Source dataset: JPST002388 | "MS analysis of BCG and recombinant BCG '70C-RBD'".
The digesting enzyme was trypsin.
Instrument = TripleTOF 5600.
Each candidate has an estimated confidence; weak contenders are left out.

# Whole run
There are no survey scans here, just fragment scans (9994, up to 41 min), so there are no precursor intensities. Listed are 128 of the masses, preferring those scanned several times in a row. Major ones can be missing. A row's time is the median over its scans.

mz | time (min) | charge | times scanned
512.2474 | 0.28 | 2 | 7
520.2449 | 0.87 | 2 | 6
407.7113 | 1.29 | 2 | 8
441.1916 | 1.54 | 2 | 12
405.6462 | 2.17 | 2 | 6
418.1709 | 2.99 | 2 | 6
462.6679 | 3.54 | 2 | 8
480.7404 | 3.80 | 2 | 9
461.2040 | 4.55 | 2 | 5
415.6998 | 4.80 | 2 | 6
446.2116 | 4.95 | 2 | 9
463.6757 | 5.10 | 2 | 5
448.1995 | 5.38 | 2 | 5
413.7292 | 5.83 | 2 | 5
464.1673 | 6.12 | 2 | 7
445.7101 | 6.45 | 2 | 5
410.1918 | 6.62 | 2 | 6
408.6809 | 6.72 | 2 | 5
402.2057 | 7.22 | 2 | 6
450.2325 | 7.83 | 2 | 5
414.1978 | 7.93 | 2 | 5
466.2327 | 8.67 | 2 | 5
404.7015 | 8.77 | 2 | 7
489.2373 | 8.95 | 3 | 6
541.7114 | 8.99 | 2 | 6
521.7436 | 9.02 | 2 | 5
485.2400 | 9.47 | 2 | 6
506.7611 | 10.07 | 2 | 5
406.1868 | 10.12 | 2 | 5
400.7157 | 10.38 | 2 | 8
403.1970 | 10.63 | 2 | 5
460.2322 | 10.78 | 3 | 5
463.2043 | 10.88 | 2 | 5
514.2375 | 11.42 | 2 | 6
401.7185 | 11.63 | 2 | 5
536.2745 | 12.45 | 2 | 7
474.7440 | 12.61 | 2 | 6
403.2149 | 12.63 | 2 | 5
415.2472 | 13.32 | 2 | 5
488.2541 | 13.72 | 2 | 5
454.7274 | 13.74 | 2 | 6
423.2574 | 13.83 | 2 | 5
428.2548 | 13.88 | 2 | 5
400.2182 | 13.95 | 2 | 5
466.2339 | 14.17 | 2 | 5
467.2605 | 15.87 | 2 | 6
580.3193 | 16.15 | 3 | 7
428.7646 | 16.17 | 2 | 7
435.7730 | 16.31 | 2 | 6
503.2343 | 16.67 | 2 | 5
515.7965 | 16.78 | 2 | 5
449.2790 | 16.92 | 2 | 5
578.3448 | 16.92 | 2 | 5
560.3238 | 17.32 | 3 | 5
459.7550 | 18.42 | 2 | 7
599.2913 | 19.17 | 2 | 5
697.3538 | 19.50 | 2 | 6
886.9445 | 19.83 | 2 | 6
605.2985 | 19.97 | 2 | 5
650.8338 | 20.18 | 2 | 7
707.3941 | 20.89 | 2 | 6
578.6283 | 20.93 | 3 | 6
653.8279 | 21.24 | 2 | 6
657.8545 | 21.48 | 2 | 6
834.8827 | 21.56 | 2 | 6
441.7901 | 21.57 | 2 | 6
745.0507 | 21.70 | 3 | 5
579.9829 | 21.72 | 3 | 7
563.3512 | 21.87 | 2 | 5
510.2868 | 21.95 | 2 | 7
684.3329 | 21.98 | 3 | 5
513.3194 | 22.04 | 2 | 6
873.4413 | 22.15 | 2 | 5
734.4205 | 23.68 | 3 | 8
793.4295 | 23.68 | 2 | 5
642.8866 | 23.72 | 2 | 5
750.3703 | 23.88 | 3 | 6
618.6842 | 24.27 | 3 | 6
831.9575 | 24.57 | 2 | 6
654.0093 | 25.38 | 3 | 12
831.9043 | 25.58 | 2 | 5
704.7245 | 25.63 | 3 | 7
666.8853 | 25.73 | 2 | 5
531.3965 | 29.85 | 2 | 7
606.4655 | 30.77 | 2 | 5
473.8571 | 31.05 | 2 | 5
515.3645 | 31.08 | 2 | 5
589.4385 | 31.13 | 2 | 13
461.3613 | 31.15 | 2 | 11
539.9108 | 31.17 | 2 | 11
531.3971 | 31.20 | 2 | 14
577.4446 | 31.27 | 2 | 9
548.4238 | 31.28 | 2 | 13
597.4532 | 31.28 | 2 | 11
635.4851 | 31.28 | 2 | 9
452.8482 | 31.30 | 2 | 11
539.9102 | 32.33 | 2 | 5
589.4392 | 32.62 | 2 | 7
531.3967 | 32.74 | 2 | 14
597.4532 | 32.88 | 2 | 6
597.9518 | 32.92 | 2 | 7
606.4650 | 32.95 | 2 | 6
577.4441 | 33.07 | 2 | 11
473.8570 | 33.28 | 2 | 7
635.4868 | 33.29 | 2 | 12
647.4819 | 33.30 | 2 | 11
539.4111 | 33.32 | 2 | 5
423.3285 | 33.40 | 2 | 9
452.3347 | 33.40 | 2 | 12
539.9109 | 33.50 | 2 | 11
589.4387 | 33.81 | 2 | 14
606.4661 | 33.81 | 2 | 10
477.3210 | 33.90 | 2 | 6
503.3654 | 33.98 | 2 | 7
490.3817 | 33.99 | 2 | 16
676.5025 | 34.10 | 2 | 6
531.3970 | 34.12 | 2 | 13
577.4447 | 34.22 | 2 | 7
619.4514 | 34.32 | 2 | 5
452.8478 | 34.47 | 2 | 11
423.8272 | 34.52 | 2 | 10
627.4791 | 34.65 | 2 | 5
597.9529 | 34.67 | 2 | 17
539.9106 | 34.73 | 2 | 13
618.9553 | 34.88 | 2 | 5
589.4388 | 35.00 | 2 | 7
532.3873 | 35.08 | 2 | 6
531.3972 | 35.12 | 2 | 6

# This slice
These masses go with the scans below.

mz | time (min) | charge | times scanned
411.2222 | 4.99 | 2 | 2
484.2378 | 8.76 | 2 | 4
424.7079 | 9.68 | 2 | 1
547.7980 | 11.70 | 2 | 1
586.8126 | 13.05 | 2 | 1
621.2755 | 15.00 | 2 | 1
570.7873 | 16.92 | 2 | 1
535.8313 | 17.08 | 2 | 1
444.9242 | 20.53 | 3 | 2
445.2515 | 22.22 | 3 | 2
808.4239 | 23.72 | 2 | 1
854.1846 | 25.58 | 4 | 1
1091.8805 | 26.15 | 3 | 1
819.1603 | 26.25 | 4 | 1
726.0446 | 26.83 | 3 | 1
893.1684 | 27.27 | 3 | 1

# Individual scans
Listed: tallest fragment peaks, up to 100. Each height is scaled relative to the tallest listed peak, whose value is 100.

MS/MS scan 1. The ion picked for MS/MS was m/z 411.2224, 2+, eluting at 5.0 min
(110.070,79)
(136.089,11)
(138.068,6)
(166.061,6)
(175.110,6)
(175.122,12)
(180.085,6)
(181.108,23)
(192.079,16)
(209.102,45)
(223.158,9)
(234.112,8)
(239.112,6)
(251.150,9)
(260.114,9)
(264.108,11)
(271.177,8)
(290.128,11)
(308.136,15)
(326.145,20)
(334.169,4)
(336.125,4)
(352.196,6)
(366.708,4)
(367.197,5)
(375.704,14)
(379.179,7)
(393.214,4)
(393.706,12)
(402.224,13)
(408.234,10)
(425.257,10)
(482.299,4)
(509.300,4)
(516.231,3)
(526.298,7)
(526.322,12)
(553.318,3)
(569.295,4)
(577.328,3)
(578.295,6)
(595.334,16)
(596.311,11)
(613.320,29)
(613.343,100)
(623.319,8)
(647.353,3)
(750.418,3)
Rank 1: AHSTHLR
Chance of being right: 99%
Annotation: 110.070 H immonium | 175.122 y1 | 181.108 a2 | 209.102 b2 | 223.158 internal HL-CO | 239.112 internal TH | 251.150 internal HL | 271.177 y2-NH3 | 308.136 internal HST-H2O | 326.145 internal HST | 352.196 internal THL | 366.708 y6-H2O(2+) | 367.197 y6-NH3(2+) | 375.704 y6(2+) | 379.179 b4-H2O | 402.224 parent-H2O(2+) | 408.234 y3-NH3 | 425.257 y3 | 509.300 y4-NH3 | 516.231 b5-H2O | 526.298 y4 | 595.334 y5-H2O | 596.311 y5-NH3 | 613.343 y5 | 750.418 y6

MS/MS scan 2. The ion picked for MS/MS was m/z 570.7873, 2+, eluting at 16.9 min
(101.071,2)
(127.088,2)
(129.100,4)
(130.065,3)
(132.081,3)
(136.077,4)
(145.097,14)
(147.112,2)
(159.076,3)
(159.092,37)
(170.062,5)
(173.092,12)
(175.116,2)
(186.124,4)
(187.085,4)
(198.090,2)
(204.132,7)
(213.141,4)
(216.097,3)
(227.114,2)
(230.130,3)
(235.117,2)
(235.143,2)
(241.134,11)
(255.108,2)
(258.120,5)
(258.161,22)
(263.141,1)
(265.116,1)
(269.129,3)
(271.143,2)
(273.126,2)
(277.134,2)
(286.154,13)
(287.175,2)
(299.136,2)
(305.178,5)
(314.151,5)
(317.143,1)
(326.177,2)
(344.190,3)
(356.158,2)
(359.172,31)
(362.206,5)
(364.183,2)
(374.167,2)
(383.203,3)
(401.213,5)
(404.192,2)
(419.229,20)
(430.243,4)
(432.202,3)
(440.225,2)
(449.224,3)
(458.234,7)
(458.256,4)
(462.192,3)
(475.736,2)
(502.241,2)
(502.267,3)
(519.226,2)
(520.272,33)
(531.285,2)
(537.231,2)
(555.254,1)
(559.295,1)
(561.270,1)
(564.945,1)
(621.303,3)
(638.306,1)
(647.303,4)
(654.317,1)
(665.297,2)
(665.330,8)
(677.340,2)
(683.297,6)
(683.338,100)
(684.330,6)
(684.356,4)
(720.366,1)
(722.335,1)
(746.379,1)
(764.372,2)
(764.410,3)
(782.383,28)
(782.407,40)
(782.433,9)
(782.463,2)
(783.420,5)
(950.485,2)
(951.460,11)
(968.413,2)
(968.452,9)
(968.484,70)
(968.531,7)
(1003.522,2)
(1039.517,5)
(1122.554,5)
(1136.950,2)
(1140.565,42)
Rank 1: TAWVYTGGTGK
Chance of being right: 99%
Annotation: 129.100 y1-H2O | 136.077 Y immonium | 145.097 a2 | 147.112 y1 | 159.076 internal TG | 159.092 W immonium | 173.092 b2 | 186.124 y2-H2O | 198.090 internal TGG-H2O | 204.132 y2 | 216.097 internal TGG | 230.130 internal AW-CO | 235.143 internal VY-CO | 258.120 internal AW | 258.161 internal WV-CO | 263.141 internal VY | 265.116 internal YT | 286.154 internal WV | 287.175 y3-H2O | 305.178 y3 | 317.143 internal TGGT | 344.190 y4-H2O | 359.172 b3 | 362.206 y4 | 364.183 internal VYT | 401.213 y5-H2O | 419.229 y5 | 430.243 a4 | 440.225 b4-H2O | 449.224 internal WVY | 458.234 b4 | 475.736 y9-H2O(2+) | 502.267 y6-H2O | 520.272 y6 | 621.303 b5 | 665.330 y7-H2O | 683.338 y7 | 684.330 y7 13C | 722.335 b6 | 764.410 y8-H2O | 782.407 y8 | 783.420 y8 13C | 950.485 y9-H2O | 951.460 y9-NH3 | 968.484 y9 | 1039.517 y10 | 1140.565 parent

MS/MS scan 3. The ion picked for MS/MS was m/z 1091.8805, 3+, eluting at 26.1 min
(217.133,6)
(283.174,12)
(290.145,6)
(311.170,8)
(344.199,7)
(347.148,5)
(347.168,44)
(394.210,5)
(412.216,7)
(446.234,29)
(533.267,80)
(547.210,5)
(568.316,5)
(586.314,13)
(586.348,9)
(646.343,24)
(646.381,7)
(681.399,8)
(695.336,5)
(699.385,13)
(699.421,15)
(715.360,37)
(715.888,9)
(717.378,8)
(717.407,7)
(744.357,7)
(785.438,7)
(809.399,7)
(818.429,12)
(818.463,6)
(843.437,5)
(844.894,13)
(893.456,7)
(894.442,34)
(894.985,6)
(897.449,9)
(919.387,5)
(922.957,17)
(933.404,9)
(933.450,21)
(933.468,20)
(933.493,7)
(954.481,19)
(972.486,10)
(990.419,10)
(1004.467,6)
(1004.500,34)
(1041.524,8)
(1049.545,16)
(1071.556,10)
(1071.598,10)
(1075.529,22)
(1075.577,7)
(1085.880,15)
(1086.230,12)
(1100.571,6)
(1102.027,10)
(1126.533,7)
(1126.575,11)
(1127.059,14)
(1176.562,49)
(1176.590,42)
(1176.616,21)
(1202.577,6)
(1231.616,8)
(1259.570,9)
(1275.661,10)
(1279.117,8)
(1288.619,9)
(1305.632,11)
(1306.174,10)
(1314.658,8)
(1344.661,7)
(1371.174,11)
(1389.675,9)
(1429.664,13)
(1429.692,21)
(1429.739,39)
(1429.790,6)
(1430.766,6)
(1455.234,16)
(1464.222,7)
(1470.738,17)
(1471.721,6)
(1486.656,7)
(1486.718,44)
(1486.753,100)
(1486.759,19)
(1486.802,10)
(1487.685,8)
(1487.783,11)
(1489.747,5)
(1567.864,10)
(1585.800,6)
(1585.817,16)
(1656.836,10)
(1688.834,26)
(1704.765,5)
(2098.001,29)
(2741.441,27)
Rank 1: ELPFVIGSEVC(+57.02)GTVEAVGPGVTAADTAISVGDR
Chance of being right: 98%
Annotation: 290.145 y2 | 311.170 internal VGPG | 344.199 internal PFV | 347.168 y3 | 446.234 y4 | 533.267 y5 | 568.316 b5-H2O | 586.314 b5 | 646.343 y6 | 681.399 b6-H2O | 699.385 y7-H2O | 699.421 b6 | 715.360 y15(2+) | 717.378 y7 | 818.429 y8 | 843.437 b8 | 893.456 y19(2+) | 933.468 y9 | 954.481 b9-H2O | 972.486 b9 | 1004.500 y10 | 1071.556 b10 | 1075.529 y11 | 1085.880 parent-H2O(3+) | 1086.230 parent-NH3(3+) | 1102.027 y23(2+) | 1176.590 y12 | 1231.616 b11 | 1259.570 y26(2+) | 1275.661 y13 | 1279.117 y27-H2O(2+) | 1288.619 b12 | 1314.658 y14-H2O | 1344.661 y28(2+) | 1389.675 b13 | 1429.739 y15 | 1430.766 y15 13C | 1470.738 b14-H2O | 1471.721 b14-H2O 13C | 1486.753 y16 | 1567.864 y17-H2O | 1585.817 y17 | 1656.836 y18 | 1688.834 b16 | 2098.001 b21 | 2741.441 b28

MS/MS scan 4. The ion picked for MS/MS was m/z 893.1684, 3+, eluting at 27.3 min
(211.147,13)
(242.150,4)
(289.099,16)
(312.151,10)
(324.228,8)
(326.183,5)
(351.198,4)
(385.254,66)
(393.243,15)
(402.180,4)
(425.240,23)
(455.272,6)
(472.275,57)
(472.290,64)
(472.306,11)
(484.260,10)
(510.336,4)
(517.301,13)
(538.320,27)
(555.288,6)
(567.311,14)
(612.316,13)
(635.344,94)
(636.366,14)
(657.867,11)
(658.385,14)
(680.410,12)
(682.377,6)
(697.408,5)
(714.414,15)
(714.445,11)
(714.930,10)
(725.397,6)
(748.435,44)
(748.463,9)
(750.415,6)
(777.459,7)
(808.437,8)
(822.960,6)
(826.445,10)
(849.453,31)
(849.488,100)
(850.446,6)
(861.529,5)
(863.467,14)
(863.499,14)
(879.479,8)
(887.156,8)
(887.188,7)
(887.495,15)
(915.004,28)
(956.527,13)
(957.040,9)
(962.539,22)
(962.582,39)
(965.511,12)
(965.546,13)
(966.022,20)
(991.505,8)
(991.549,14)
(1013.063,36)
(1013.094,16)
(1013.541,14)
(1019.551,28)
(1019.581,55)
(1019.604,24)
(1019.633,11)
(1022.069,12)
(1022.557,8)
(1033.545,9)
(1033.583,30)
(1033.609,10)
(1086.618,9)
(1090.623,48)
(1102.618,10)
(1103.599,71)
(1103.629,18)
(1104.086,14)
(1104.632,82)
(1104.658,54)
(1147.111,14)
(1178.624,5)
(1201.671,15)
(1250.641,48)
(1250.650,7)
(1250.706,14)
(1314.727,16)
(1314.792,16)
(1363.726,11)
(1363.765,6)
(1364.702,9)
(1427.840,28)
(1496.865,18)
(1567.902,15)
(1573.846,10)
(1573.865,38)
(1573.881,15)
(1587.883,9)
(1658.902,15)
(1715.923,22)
Rank 1: IPDVLPLDVAAPLLC(+57.02)AGITLYSPLR
Chance of being right: 99%
Annotation: 211.147 b2 | 242.150 internal VAA | 289.099 internal C(+57.02)AG | 312.151 internal PDV | 324.228 internal LPL | 326.183 b3 | 385.254 y3 | 402.180 internal LC(+57.02)AG | 425.240 b4 | 455.272 y4-NH3 | 472.290 y4 | 484.260 internal PLLC(+57.02) | 510.336 a5 | 538.320 b5 | 555.288 internal PLLC(+57.02)A | 567.311 internal PLDVAA | 612.316 internal PLLC(+57.02)AG | 635.344 y5 | 682.377 y12(2+) | 748.435 y6 | 748.463 b7 | 822.960 y15(2+) | 849.488 y7 | 863.499 b8 | 887.156 parent-H2O(3+) | 887.495 parent-NH3(3+) | 956.527 y18-H2O(2+) | 957.040 y18-NH3(2+) | 962.539 b9 | 962.582 y8 | 965.511 y18(2+) | 966.022 y18(2+) 13C | 1013.063 y19-H2O(2+) | 1013.541 y19-NH3(2+) | 1019.581 y9 | 1022.069 y19(2+) | 1022.557 y19(2+) 13C | 1033.583 b10 | 1086.618 b11-H2O | 1090.623 y10 | 1104.632 b11 | 1201.671 b12 | 1250.650 y11 | 1314.792 b13 | 1363.726 y12 | 1427.840 b14 | 1573.881 y14 | 1587.883 b15 | 1658.902 b16 | 1715.923 b17

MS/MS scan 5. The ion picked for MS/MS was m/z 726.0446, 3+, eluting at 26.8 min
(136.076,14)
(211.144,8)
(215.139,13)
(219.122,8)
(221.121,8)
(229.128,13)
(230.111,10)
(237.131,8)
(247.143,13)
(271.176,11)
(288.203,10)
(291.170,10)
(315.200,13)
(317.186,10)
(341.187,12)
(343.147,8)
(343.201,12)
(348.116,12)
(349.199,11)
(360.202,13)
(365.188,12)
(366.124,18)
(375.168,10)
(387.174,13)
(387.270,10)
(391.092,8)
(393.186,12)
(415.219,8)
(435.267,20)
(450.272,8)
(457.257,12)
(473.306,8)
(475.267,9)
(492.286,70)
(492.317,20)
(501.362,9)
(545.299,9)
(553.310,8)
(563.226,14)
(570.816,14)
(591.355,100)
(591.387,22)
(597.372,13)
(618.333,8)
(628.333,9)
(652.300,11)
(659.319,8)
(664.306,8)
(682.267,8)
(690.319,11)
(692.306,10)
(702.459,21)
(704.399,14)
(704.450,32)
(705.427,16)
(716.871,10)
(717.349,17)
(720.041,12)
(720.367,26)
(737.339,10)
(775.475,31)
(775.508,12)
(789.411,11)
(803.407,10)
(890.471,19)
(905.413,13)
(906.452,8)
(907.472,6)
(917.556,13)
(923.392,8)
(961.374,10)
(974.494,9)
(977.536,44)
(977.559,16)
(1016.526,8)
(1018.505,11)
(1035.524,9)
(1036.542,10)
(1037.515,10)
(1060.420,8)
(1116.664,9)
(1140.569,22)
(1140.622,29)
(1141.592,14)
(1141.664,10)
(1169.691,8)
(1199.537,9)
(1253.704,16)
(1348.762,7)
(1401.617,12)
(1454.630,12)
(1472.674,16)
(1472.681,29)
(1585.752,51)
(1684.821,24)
Rank 1: GATYGMTQLLYSDAIVGFLR
Chance of being right: 90%
Annotation: 136.076 Y immonium | 230.111 b3 | 271.176 y2-NH3 | 288.203 y2 | 343.201 internal TQL | 348.116 internal YSD-H2O | 366.124 internal YSD | 375.168 b4-H2O | 393.186 b4 | 435.267 y3 | 475.267 y4-NH3 | 492.286 y4 | 563.226 b6-H2O | 570.816 y10(2+) | 591.355 y5 | 618.333 y11-H2O(2+) | 682.267 b7 | 704.450 y6 | 720.041 parent-H2O(3+) | 720.367 parent-NH3(3+) | 775.475 y7 | 789.411 y14-H2O(2+) | 905.413 b9-H2O | 923.392 b9 | 977.536 y9 | 1018.505 b10-H2O | 1036.542 b10 | 1140.622 y10 | 1199.537 b11 | 1253.704 y11 | 1348.762 y12-H2O | 1401.617 b13 | 1454.630 b14-H2O | 1472.674 b14 | 1585.752 b15 | 1684.821 b16

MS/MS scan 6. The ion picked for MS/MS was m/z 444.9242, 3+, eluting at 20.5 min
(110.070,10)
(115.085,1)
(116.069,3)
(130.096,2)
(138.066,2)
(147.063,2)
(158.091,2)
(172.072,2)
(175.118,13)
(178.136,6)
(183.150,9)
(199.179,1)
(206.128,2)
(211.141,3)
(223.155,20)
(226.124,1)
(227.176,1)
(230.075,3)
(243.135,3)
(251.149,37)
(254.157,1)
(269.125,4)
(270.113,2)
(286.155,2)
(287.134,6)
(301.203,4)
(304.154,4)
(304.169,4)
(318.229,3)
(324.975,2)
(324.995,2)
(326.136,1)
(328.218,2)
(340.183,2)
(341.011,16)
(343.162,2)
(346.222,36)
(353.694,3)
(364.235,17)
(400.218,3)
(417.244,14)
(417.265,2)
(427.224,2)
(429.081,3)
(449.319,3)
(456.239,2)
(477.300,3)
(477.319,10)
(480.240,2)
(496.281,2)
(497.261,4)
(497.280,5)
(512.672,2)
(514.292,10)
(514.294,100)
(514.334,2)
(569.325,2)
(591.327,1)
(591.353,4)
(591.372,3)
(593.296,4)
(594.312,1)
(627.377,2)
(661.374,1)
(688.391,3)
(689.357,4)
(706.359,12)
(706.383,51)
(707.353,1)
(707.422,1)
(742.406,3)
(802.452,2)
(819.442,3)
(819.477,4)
Rank 1: HLLINDLPIER
Chance of being right: 99%
Annotation: 110.070 H immonium | 158.091 y1-NH3 | 175.118 y1 | 183.150 internal LP-CO | 199.179 internal LL-CO | 211.141 internal LP | 223.155 a2 | 227.176 internal LL | 230.075 internal ND | 243.135 internal IE | 251.149 b2 | 286.155 y2-H2O | 287.134 y2-NH3 | 304.154 y2 | 340.183 internal PIE | 343.162 internal IND | 346.222 b3-H2O | 353.694 b6(2+) | 364.235 b3 | 400.218 y3-NH3 | 417.244 y3 | 449.319 a4 | 456.239 internal LIND | 477.319 b4 | 496.281 y4-H2O | 497.261 y4-NH3 | 514.294 y4 | 591.353 b5 | 627.377 y5 | 689.357 b6-NH3 | 706.383 b6 | 742.406 y6 | 802.452 b7-NH3 | 819.477 b7

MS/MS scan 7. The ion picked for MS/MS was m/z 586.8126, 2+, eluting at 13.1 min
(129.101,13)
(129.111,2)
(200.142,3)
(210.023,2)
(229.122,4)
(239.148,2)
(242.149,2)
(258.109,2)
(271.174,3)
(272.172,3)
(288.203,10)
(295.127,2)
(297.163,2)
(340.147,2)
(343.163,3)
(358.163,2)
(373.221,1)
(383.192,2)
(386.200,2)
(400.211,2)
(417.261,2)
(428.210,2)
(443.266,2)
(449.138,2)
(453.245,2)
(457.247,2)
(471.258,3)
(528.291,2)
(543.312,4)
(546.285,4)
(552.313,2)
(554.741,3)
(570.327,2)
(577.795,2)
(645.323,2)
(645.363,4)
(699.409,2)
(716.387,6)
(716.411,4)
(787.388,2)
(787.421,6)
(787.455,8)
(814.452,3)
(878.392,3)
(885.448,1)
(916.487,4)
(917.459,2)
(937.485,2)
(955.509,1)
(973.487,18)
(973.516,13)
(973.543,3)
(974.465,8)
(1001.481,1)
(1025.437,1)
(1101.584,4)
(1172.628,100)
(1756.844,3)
Rank 1: AKGEAAVEEIR
Chance of being right: 90%
Annotation: 129.111 R immonium | 200.142 b2 | 229.122 b5(2+) | 239.148 b3-H2O | 242.149 internal AAV | 258.109 internal GEA | 271.174 y2-NH3 | 288.203 y2 | 340.147 internal VEE-H2O | 358.163 internal VEE | 386.200 b4 | 400.211 y3-NH3 | 417.261 y3 | 457.247 b5 | 528.291 b6 | 546.285 y4 | 577.795 parent-H2O(2+) | 645.363 y5 | 716.387 y6 | 787.421 y7 | 885.448 b9 | 916.487 y8 | 955.509 y9-H2O | 973.487 y9 | 1101.584 y10 | 1172.628 parent

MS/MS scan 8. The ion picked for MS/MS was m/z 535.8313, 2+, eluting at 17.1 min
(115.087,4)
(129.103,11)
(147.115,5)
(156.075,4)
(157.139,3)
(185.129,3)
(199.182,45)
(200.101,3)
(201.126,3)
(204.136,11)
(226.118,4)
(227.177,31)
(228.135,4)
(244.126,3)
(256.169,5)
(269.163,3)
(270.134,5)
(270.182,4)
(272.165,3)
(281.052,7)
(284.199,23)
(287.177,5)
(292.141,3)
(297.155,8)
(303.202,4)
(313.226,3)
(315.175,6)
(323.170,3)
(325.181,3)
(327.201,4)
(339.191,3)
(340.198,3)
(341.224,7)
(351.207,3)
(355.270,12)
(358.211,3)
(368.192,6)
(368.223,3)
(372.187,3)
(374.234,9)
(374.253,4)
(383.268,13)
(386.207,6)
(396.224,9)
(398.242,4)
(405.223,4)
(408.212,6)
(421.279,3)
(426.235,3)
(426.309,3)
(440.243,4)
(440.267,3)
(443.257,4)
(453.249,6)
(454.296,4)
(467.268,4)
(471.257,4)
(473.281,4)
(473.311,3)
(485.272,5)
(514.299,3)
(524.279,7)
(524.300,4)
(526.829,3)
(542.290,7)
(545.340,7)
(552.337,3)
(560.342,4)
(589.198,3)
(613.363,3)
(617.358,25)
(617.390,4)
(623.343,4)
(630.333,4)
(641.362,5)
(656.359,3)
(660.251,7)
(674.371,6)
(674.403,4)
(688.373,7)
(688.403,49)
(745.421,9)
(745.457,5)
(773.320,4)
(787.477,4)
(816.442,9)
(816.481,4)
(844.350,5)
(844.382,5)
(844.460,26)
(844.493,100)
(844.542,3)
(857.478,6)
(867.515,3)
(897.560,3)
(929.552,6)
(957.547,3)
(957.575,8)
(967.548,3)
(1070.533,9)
Rank 1: IIGVAGSVAVGK
Chance of being right: 99%
Annotation: 129.103 y1-H2O | 147.115 y1 | 199.182 a2 | 204.136 y2 | 226.118 internal GSV-H2O | 227.177 b2 | 228.135 internal GVA | 244.126 internal GSV | 270.182 internal IGV | 272.165 y6-NH3(2+) | 284.199 b3 | 303.202 y3 | 327.201 internal VAVG | 341.224 internal IGVA | 355.270 a4 | 374.234 y4 | 383.268 b4 | 426.309 a5 | 454.296 b5 | 473.311 y5 | 526.829 parent-H2O(2+) | 560.342 y6 | 617.358 y7 | 688.403 y8 | 787.477 y9 | 844.493 y10 | 957.575 y11

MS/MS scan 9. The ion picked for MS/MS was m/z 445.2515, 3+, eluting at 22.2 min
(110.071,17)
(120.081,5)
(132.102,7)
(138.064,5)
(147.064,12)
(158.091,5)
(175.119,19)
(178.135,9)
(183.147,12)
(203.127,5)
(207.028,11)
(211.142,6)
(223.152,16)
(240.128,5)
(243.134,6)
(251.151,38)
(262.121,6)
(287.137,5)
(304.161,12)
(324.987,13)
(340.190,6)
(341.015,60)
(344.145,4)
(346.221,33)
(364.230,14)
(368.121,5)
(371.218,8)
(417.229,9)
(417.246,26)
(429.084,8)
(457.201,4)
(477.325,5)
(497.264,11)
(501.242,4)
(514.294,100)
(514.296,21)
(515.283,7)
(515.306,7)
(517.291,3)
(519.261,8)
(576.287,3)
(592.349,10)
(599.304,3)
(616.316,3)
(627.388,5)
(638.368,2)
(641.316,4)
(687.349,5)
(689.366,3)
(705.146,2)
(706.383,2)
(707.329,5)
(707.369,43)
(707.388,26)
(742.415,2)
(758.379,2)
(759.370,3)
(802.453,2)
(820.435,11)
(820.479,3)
Compared with scan 6, the neutral mass is about 0.98 Da heavier. Recurring here: scan 6's b3, b4, y1, y2, y3, y4, y5 and y6. Moved by the same mass: scan 6's b5 to 592.349, b6 to 707.369.
Rank 1: HLLIN(+0.98)DLPIER
Chance of being right: 99%
Annotation: 110.071 H immonium | 158.091 y1-NH3 | 175.119 y1 | 183.147 internal LP-CO | 211.142 internal LP | 223.152 a2 | 243.134 internal IE | 251.151 b2 | 287.137 y2-NH3 | 304.161 y2 | 340.190 internal PIE | 344.145 internal IN(+0.98)D | 346.221 b3-H2O | 364.230 b3 | 417.246 y3 | 477.325 b4 | 497.264 y4-NH3 | 514.296 y4 | 515.306 y4 13C | 592.349 b5 | 627.388 y5 | 689.366 b6-H2O | 707.369 b6 | 742.415 y6 | 802.453 b7-H2O | 820.435 b7

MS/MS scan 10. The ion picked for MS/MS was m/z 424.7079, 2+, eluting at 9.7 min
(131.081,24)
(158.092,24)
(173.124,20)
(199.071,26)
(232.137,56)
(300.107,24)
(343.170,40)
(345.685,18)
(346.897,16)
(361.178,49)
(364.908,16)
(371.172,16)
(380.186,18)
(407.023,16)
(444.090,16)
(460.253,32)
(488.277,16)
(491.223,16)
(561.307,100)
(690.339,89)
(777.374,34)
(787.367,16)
Rank 1: ASETVEGR
Chance of being right: 99%
Annotation: 131.081 a2 | 158.092 y1-NH3 | 232.137 y2 | 343.170 y3-H2O | 345.685 y6(2+) | 361.178 y3 | 380.186 y7-H2O(2+) | 460.253 y4 | 561.307 y5 | 690.339 y6 | 777.374 y7

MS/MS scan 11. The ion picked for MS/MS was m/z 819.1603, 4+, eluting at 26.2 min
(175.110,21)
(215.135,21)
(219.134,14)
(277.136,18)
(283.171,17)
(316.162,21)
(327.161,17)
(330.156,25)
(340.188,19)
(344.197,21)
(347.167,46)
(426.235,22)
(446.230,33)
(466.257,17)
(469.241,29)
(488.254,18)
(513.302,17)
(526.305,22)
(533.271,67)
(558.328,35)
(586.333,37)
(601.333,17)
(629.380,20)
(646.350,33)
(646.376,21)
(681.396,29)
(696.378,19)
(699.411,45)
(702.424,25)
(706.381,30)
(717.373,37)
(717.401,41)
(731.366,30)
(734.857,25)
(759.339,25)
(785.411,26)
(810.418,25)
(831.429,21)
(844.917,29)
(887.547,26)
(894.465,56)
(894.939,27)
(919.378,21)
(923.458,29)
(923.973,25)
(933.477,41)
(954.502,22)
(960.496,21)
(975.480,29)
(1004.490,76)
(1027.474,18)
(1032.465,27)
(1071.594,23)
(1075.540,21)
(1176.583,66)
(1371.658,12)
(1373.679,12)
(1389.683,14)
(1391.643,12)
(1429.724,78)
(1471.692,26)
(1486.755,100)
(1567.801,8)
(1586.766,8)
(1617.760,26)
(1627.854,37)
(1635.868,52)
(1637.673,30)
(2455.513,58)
The same neutral mass as scan 3, at another charge and at about the same time. The peaks in common include that scan's y5, y6, y9, y10, y11, y12, y15 and y16.
Rank 1: ELPFVIGSEVC(+57.02)GTVEAVGPGVTAADTAISVGDR
Chance of being right: 99%
Annotation: 215.135 a2 | 340.188 b3 | 344.197 internal PFV | 347.167 y3 | 426.235 internal PGVTA | 446.230 y4 | 469.241 b4-H2O | 533.271 y5 | 558.328 a5 | 586.333 b5 | 601.333 internal PFVIGS | 646.350 y6 | 681.396 b6-H2O | 699.411 b6 | 706.381 y15-H2O(2+) | 717.401 y7 | 734.857 y16-H2O(2+) | 933.477 y9 | 954.502 b9-H2O | 1004.490 y10 | 1071.594 b10 | 1075.540 y11 | 1176.583 y12 | 1371.658 b13-H2O | 1389.683 b13 | 1429.724 y15 | 1486.755 y16 | 1567.801 y17-H2O | 1617.760 b15

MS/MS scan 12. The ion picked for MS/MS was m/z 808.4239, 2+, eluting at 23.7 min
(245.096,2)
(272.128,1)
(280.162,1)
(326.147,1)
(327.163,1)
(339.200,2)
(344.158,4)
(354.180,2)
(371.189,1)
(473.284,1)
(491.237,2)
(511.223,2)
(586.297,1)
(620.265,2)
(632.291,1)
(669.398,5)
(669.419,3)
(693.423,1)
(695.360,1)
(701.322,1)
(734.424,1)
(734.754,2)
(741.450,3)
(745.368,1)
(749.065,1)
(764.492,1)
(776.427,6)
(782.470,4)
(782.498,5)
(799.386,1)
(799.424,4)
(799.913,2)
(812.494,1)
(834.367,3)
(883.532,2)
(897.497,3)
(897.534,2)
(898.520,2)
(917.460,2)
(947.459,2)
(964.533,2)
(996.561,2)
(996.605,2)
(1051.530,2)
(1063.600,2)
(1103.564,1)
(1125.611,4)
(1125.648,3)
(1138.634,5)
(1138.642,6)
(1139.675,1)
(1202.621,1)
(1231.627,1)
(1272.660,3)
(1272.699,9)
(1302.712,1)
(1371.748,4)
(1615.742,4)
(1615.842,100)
Rank 1: M(+15.99)PVFEVDLPVNIAR
Chance of being right: 99%
Annotation: 245.096 b2 | 280.162 b3-CH4SO | 326.147 b3-H2O | 344.158 b3 | 473.284 y4 | 491.237 b4 | 620.265 b5 | 669.398 y6 | 701.322 b6-H2O | 776.427 parent-CH4SO(2+) | 782.498 y7 | 799.424 parent-H2O(2+) | 799.913 parent-NH3(2+) | 834.367 b7 | 897.497 y8 | 947.459 b8 | 996.605 y9 | 1125.611 y10 | 1272.699 y11 | 1371.748 y12 | 1615.842 parent

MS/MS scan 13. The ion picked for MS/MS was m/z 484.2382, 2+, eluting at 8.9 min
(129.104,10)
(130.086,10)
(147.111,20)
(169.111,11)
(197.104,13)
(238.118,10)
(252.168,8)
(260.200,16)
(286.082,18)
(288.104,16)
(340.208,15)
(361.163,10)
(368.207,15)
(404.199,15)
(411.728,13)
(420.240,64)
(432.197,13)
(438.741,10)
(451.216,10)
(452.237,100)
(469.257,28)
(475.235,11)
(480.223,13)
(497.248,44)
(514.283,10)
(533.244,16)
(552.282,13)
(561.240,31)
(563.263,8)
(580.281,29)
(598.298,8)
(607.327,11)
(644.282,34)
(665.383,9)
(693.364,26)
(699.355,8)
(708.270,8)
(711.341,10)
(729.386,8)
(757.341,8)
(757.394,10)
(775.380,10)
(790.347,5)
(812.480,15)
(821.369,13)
Rank 1: RGM(+15.99)AEM(+15.99)LK
Chance of being right: 99%
Annotation: 129.104 y1-H2O | 130.086 y1-NH3 | 147.111 y1 | 197.104 b2-NH3 | 260.200 y2 | 361.163 b3 | 368.207 b4-CH4SO | 404.199 a4 | 432.197 b4 | 452.237 parent-CH4SO(2+) | 475.235 parent-H2O(2+) | 497.248 b5-CH4SO | 533.244 a5 | 561.240 b5 | 607.327 y5 | 644.282 b6-CH4SO | 708.270 b6 | 821.369 b7

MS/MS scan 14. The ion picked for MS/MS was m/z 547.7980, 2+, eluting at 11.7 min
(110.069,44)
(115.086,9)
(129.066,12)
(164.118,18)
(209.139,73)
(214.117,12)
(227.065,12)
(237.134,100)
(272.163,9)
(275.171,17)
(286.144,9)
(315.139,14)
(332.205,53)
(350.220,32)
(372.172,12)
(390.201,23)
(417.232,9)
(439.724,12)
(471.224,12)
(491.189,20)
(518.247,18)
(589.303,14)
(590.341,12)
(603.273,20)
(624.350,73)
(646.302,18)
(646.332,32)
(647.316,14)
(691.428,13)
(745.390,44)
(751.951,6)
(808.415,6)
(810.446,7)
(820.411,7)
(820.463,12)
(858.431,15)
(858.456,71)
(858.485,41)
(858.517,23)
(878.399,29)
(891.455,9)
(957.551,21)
Rank 1: HVLVGAQDAGK
Chance of being right: 99%
Annotation: 110.069 H immonium | 129.066 internal GA | 209.139 a2 | 237.134 b2 | 275.171 y3 | 286.144 y6-H2O(2+) | 315.139 y7-NH3(2+) | 332.205 b3-H2O | 350.220 b3 | 390.201 y4 | 518.247 y5 | 589.303 y6 | 646.302 y7 | 647.316 y7 13C | 745.390 y8 | 820.411 b8 | 858.456 y9 | 891.455 b9 | 957.551 y10

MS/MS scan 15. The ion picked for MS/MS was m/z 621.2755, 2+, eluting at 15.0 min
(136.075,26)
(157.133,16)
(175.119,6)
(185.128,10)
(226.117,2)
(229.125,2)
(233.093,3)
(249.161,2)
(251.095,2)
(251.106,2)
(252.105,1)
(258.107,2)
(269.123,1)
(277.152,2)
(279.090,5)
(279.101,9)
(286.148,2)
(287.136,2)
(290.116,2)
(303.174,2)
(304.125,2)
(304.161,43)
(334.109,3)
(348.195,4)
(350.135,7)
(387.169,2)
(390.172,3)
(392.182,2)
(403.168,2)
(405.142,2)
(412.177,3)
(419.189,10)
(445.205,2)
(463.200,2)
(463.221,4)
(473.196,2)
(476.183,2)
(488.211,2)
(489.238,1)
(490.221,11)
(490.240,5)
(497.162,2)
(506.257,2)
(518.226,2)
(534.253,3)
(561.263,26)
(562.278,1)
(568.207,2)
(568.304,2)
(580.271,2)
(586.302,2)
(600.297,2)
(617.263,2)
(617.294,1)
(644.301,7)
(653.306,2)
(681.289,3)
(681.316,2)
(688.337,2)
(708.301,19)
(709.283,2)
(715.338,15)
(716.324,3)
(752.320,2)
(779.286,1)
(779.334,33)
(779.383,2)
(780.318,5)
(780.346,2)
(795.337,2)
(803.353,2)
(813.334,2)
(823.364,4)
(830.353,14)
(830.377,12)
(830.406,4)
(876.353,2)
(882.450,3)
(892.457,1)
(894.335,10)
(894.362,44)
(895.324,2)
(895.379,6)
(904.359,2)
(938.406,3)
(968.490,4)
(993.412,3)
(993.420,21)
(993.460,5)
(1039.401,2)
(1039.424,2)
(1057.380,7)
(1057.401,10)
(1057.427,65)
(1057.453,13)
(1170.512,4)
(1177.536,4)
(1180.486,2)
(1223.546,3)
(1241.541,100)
Rank 1: ALYDAM(+15.99)AADER
Chance of being right: 99%
Annotation: 136.075 Y immonium | 157.133 a2 | 175.119 y1 | 185.128 b2 | 249.161 internal LY-CO | 251.106 internal YD-CO | 258.107 internal AAD | 277.152 internal LY | 279.101 internal YD | 286.148 y2-H2O | 287.136 y2-NH3 | 290.116 internal AM(+15.99)A | 304.161 y2 | 334.109 internal DAM(+15.99) | 348.195 b3 | 350.135 internal YDA | 390.172 y7(2+) | 392.182 internal LYD | 405.142 internal DAM(+15.99)A | 419.189 y3 | 445.205 b4-H2O | 463.221 b4 | 473.196 y4-NH3 | 490.221 y4 | 506.257 a5 | 534.253 b5 | 561.263 y5 | 617.294 b6-CH4SO | 644.301 y6-CH4SO | 653.306 a6 | 681.289 b6 | 688.337 b7-CH4SO | 708.301 y6 | 715.338 y7-CH4SO | 752.320 b7 | 779.334 y7 | 780.346 y7 13C | 823.364 b8 | 830.353 y8-CH4SO | 876.353 y8-H2O | 894.362 y8 | 895.379 y8 13C | 938.406 b9 | 993.420 y9-CH4SO | 1039.424 y9-H2O | 1057.427 y9 | 1170.512 y10 | 1241.541 parent

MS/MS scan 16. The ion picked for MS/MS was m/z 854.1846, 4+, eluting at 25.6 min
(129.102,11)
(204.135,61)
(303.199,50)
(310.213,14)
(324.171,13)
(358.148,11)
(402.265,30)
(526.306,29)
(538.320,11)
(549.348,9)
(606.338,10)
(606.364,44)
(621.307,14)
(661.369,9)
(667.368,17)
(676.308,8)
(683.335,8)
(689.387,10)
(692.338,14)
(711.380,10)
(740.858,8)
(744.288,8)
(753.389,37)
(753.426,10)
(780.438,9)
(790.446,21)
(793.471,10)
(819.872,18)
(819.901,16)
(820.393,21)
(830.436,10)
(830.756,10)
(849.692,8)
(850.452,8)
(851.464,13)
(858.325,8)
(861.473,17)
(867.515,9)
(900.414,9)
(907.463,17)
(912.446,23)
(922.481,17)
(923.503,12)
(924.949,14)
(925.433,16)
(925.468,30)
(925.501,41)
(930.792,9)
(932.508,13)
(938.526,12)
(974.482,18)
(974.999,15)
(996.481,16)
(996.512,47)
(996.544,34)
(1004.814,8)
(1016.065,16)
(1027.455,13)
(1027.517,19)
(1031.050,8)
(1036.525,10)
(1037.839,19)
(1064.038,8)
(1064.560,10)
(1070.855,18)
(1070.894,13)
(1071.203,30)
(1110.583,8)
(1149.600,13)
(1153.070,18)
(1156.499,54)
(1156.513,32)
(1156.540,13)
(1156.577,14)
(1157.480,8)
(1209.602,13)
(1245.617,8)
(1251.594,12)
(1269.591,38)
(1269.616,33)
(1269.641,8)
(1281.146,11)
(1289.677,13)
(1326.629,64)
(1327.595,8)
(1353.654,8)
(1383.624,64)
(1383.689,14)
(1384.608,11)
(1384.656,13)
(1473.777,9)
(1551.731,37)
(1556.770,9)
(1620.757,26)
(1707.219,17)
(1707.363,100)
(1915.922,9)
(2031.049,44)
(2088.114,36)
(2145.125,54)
Rank 1: AAVQRPSSDDELGGPASPLVLDEIAATM(+15.99)GFVVGK
Chance of being right: 99%
Annotation: 129.102 y1-H2O | 204.135 y2 | 303.199 y3 | 310.213 internal PLV | 402.265 y4 | 526.306 b5 | 538.320 internal PLVLD | 549.348 y5 | 606.338 b6-NH3 | 606.364 y6 | 667.368 internal PLVLDE | 683.335 b14-H2O(2+) | 689.387 y7-CH4SO | 692.338 b14(2+) | 740.858 b15(2+) | 753.389 y7 | 790.446 y8-CH4SO | 819.901 b17(2+) | 820.393 b17(2+) 13C | 849.692 parent-H2O(4+) | 861.473 y9-CH4SO | 907.463 y9-H2O | 912.446 b9 | 923.503 y18-NH3(2+) | 924.949 b19(2+) | 925.468 y9 | 932.508 y10-CH4SO | 974.482 b20(2+) | 974.999 b20(2+) 13C | 996.512 y10 | 1016.065 y20(2+) | 1027.455 b10 | 1031.050 b21(2+) | 1064.038 y22-H2O(2+) | 1064.560 y22-NH3(2+) | 1153.070 b23(2+) | 1156.513 b11 | 1209.602 b24(2+) | 1251.594 y25(2+) | 1269.616 b12 | 1289.677 y13-CH4SO | 1326.629 b13 | 1353.654 y13 | 1383.624 b14 | 1384.608 b14 13C | 1551.731 b16 | 1620.757 b17-H2O | 1707.363 parent(2+) | 2031.049 y20 | 2088.114 y21 | 2145.125 y22

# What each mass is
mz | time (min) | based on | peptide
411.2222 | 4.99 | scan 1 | AHSTHLR
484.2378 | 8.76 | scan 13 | RGM(+15.99)AEM(+15.99)LK
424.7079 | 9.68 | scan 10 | ASETVEGR
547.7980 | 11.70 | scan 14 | HVLVGAQDAGK
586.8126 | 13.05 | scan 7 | AKGEAAVEEIR
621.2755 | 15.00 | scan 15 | ALYDAM(+15.99)AADER
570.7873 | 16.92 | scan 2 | TAWVYTGGTGK
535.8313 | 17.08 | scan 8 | IIGVAGSVAVGK
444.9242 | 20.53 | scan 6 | HLLINDLPIER
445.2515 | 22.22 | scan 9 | HLLIN(+0.98)DLPIER
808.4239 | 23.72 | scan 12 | M(+15.99)PVFEVDLPVNIAR
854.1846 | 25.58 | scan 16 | AAVQRPSSDDELGGPASPLVLDEIAATM(+15.99)GFVVGK
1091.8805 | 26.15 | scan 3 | ELPFVIGSEVC(+57.02)GTVEAVGPGVTAADTAISVGDR
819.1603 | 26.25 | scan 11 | ELPFVIGSEVC(+57.02)GTVEAVGPGVTAADTAISVGDR
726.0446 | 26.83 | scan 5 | GATYGMTQLLYSDAIVGFLR
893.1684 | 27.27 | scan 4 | IPDVLPLDVAAPLLC(+57.02)AGITLYSPLR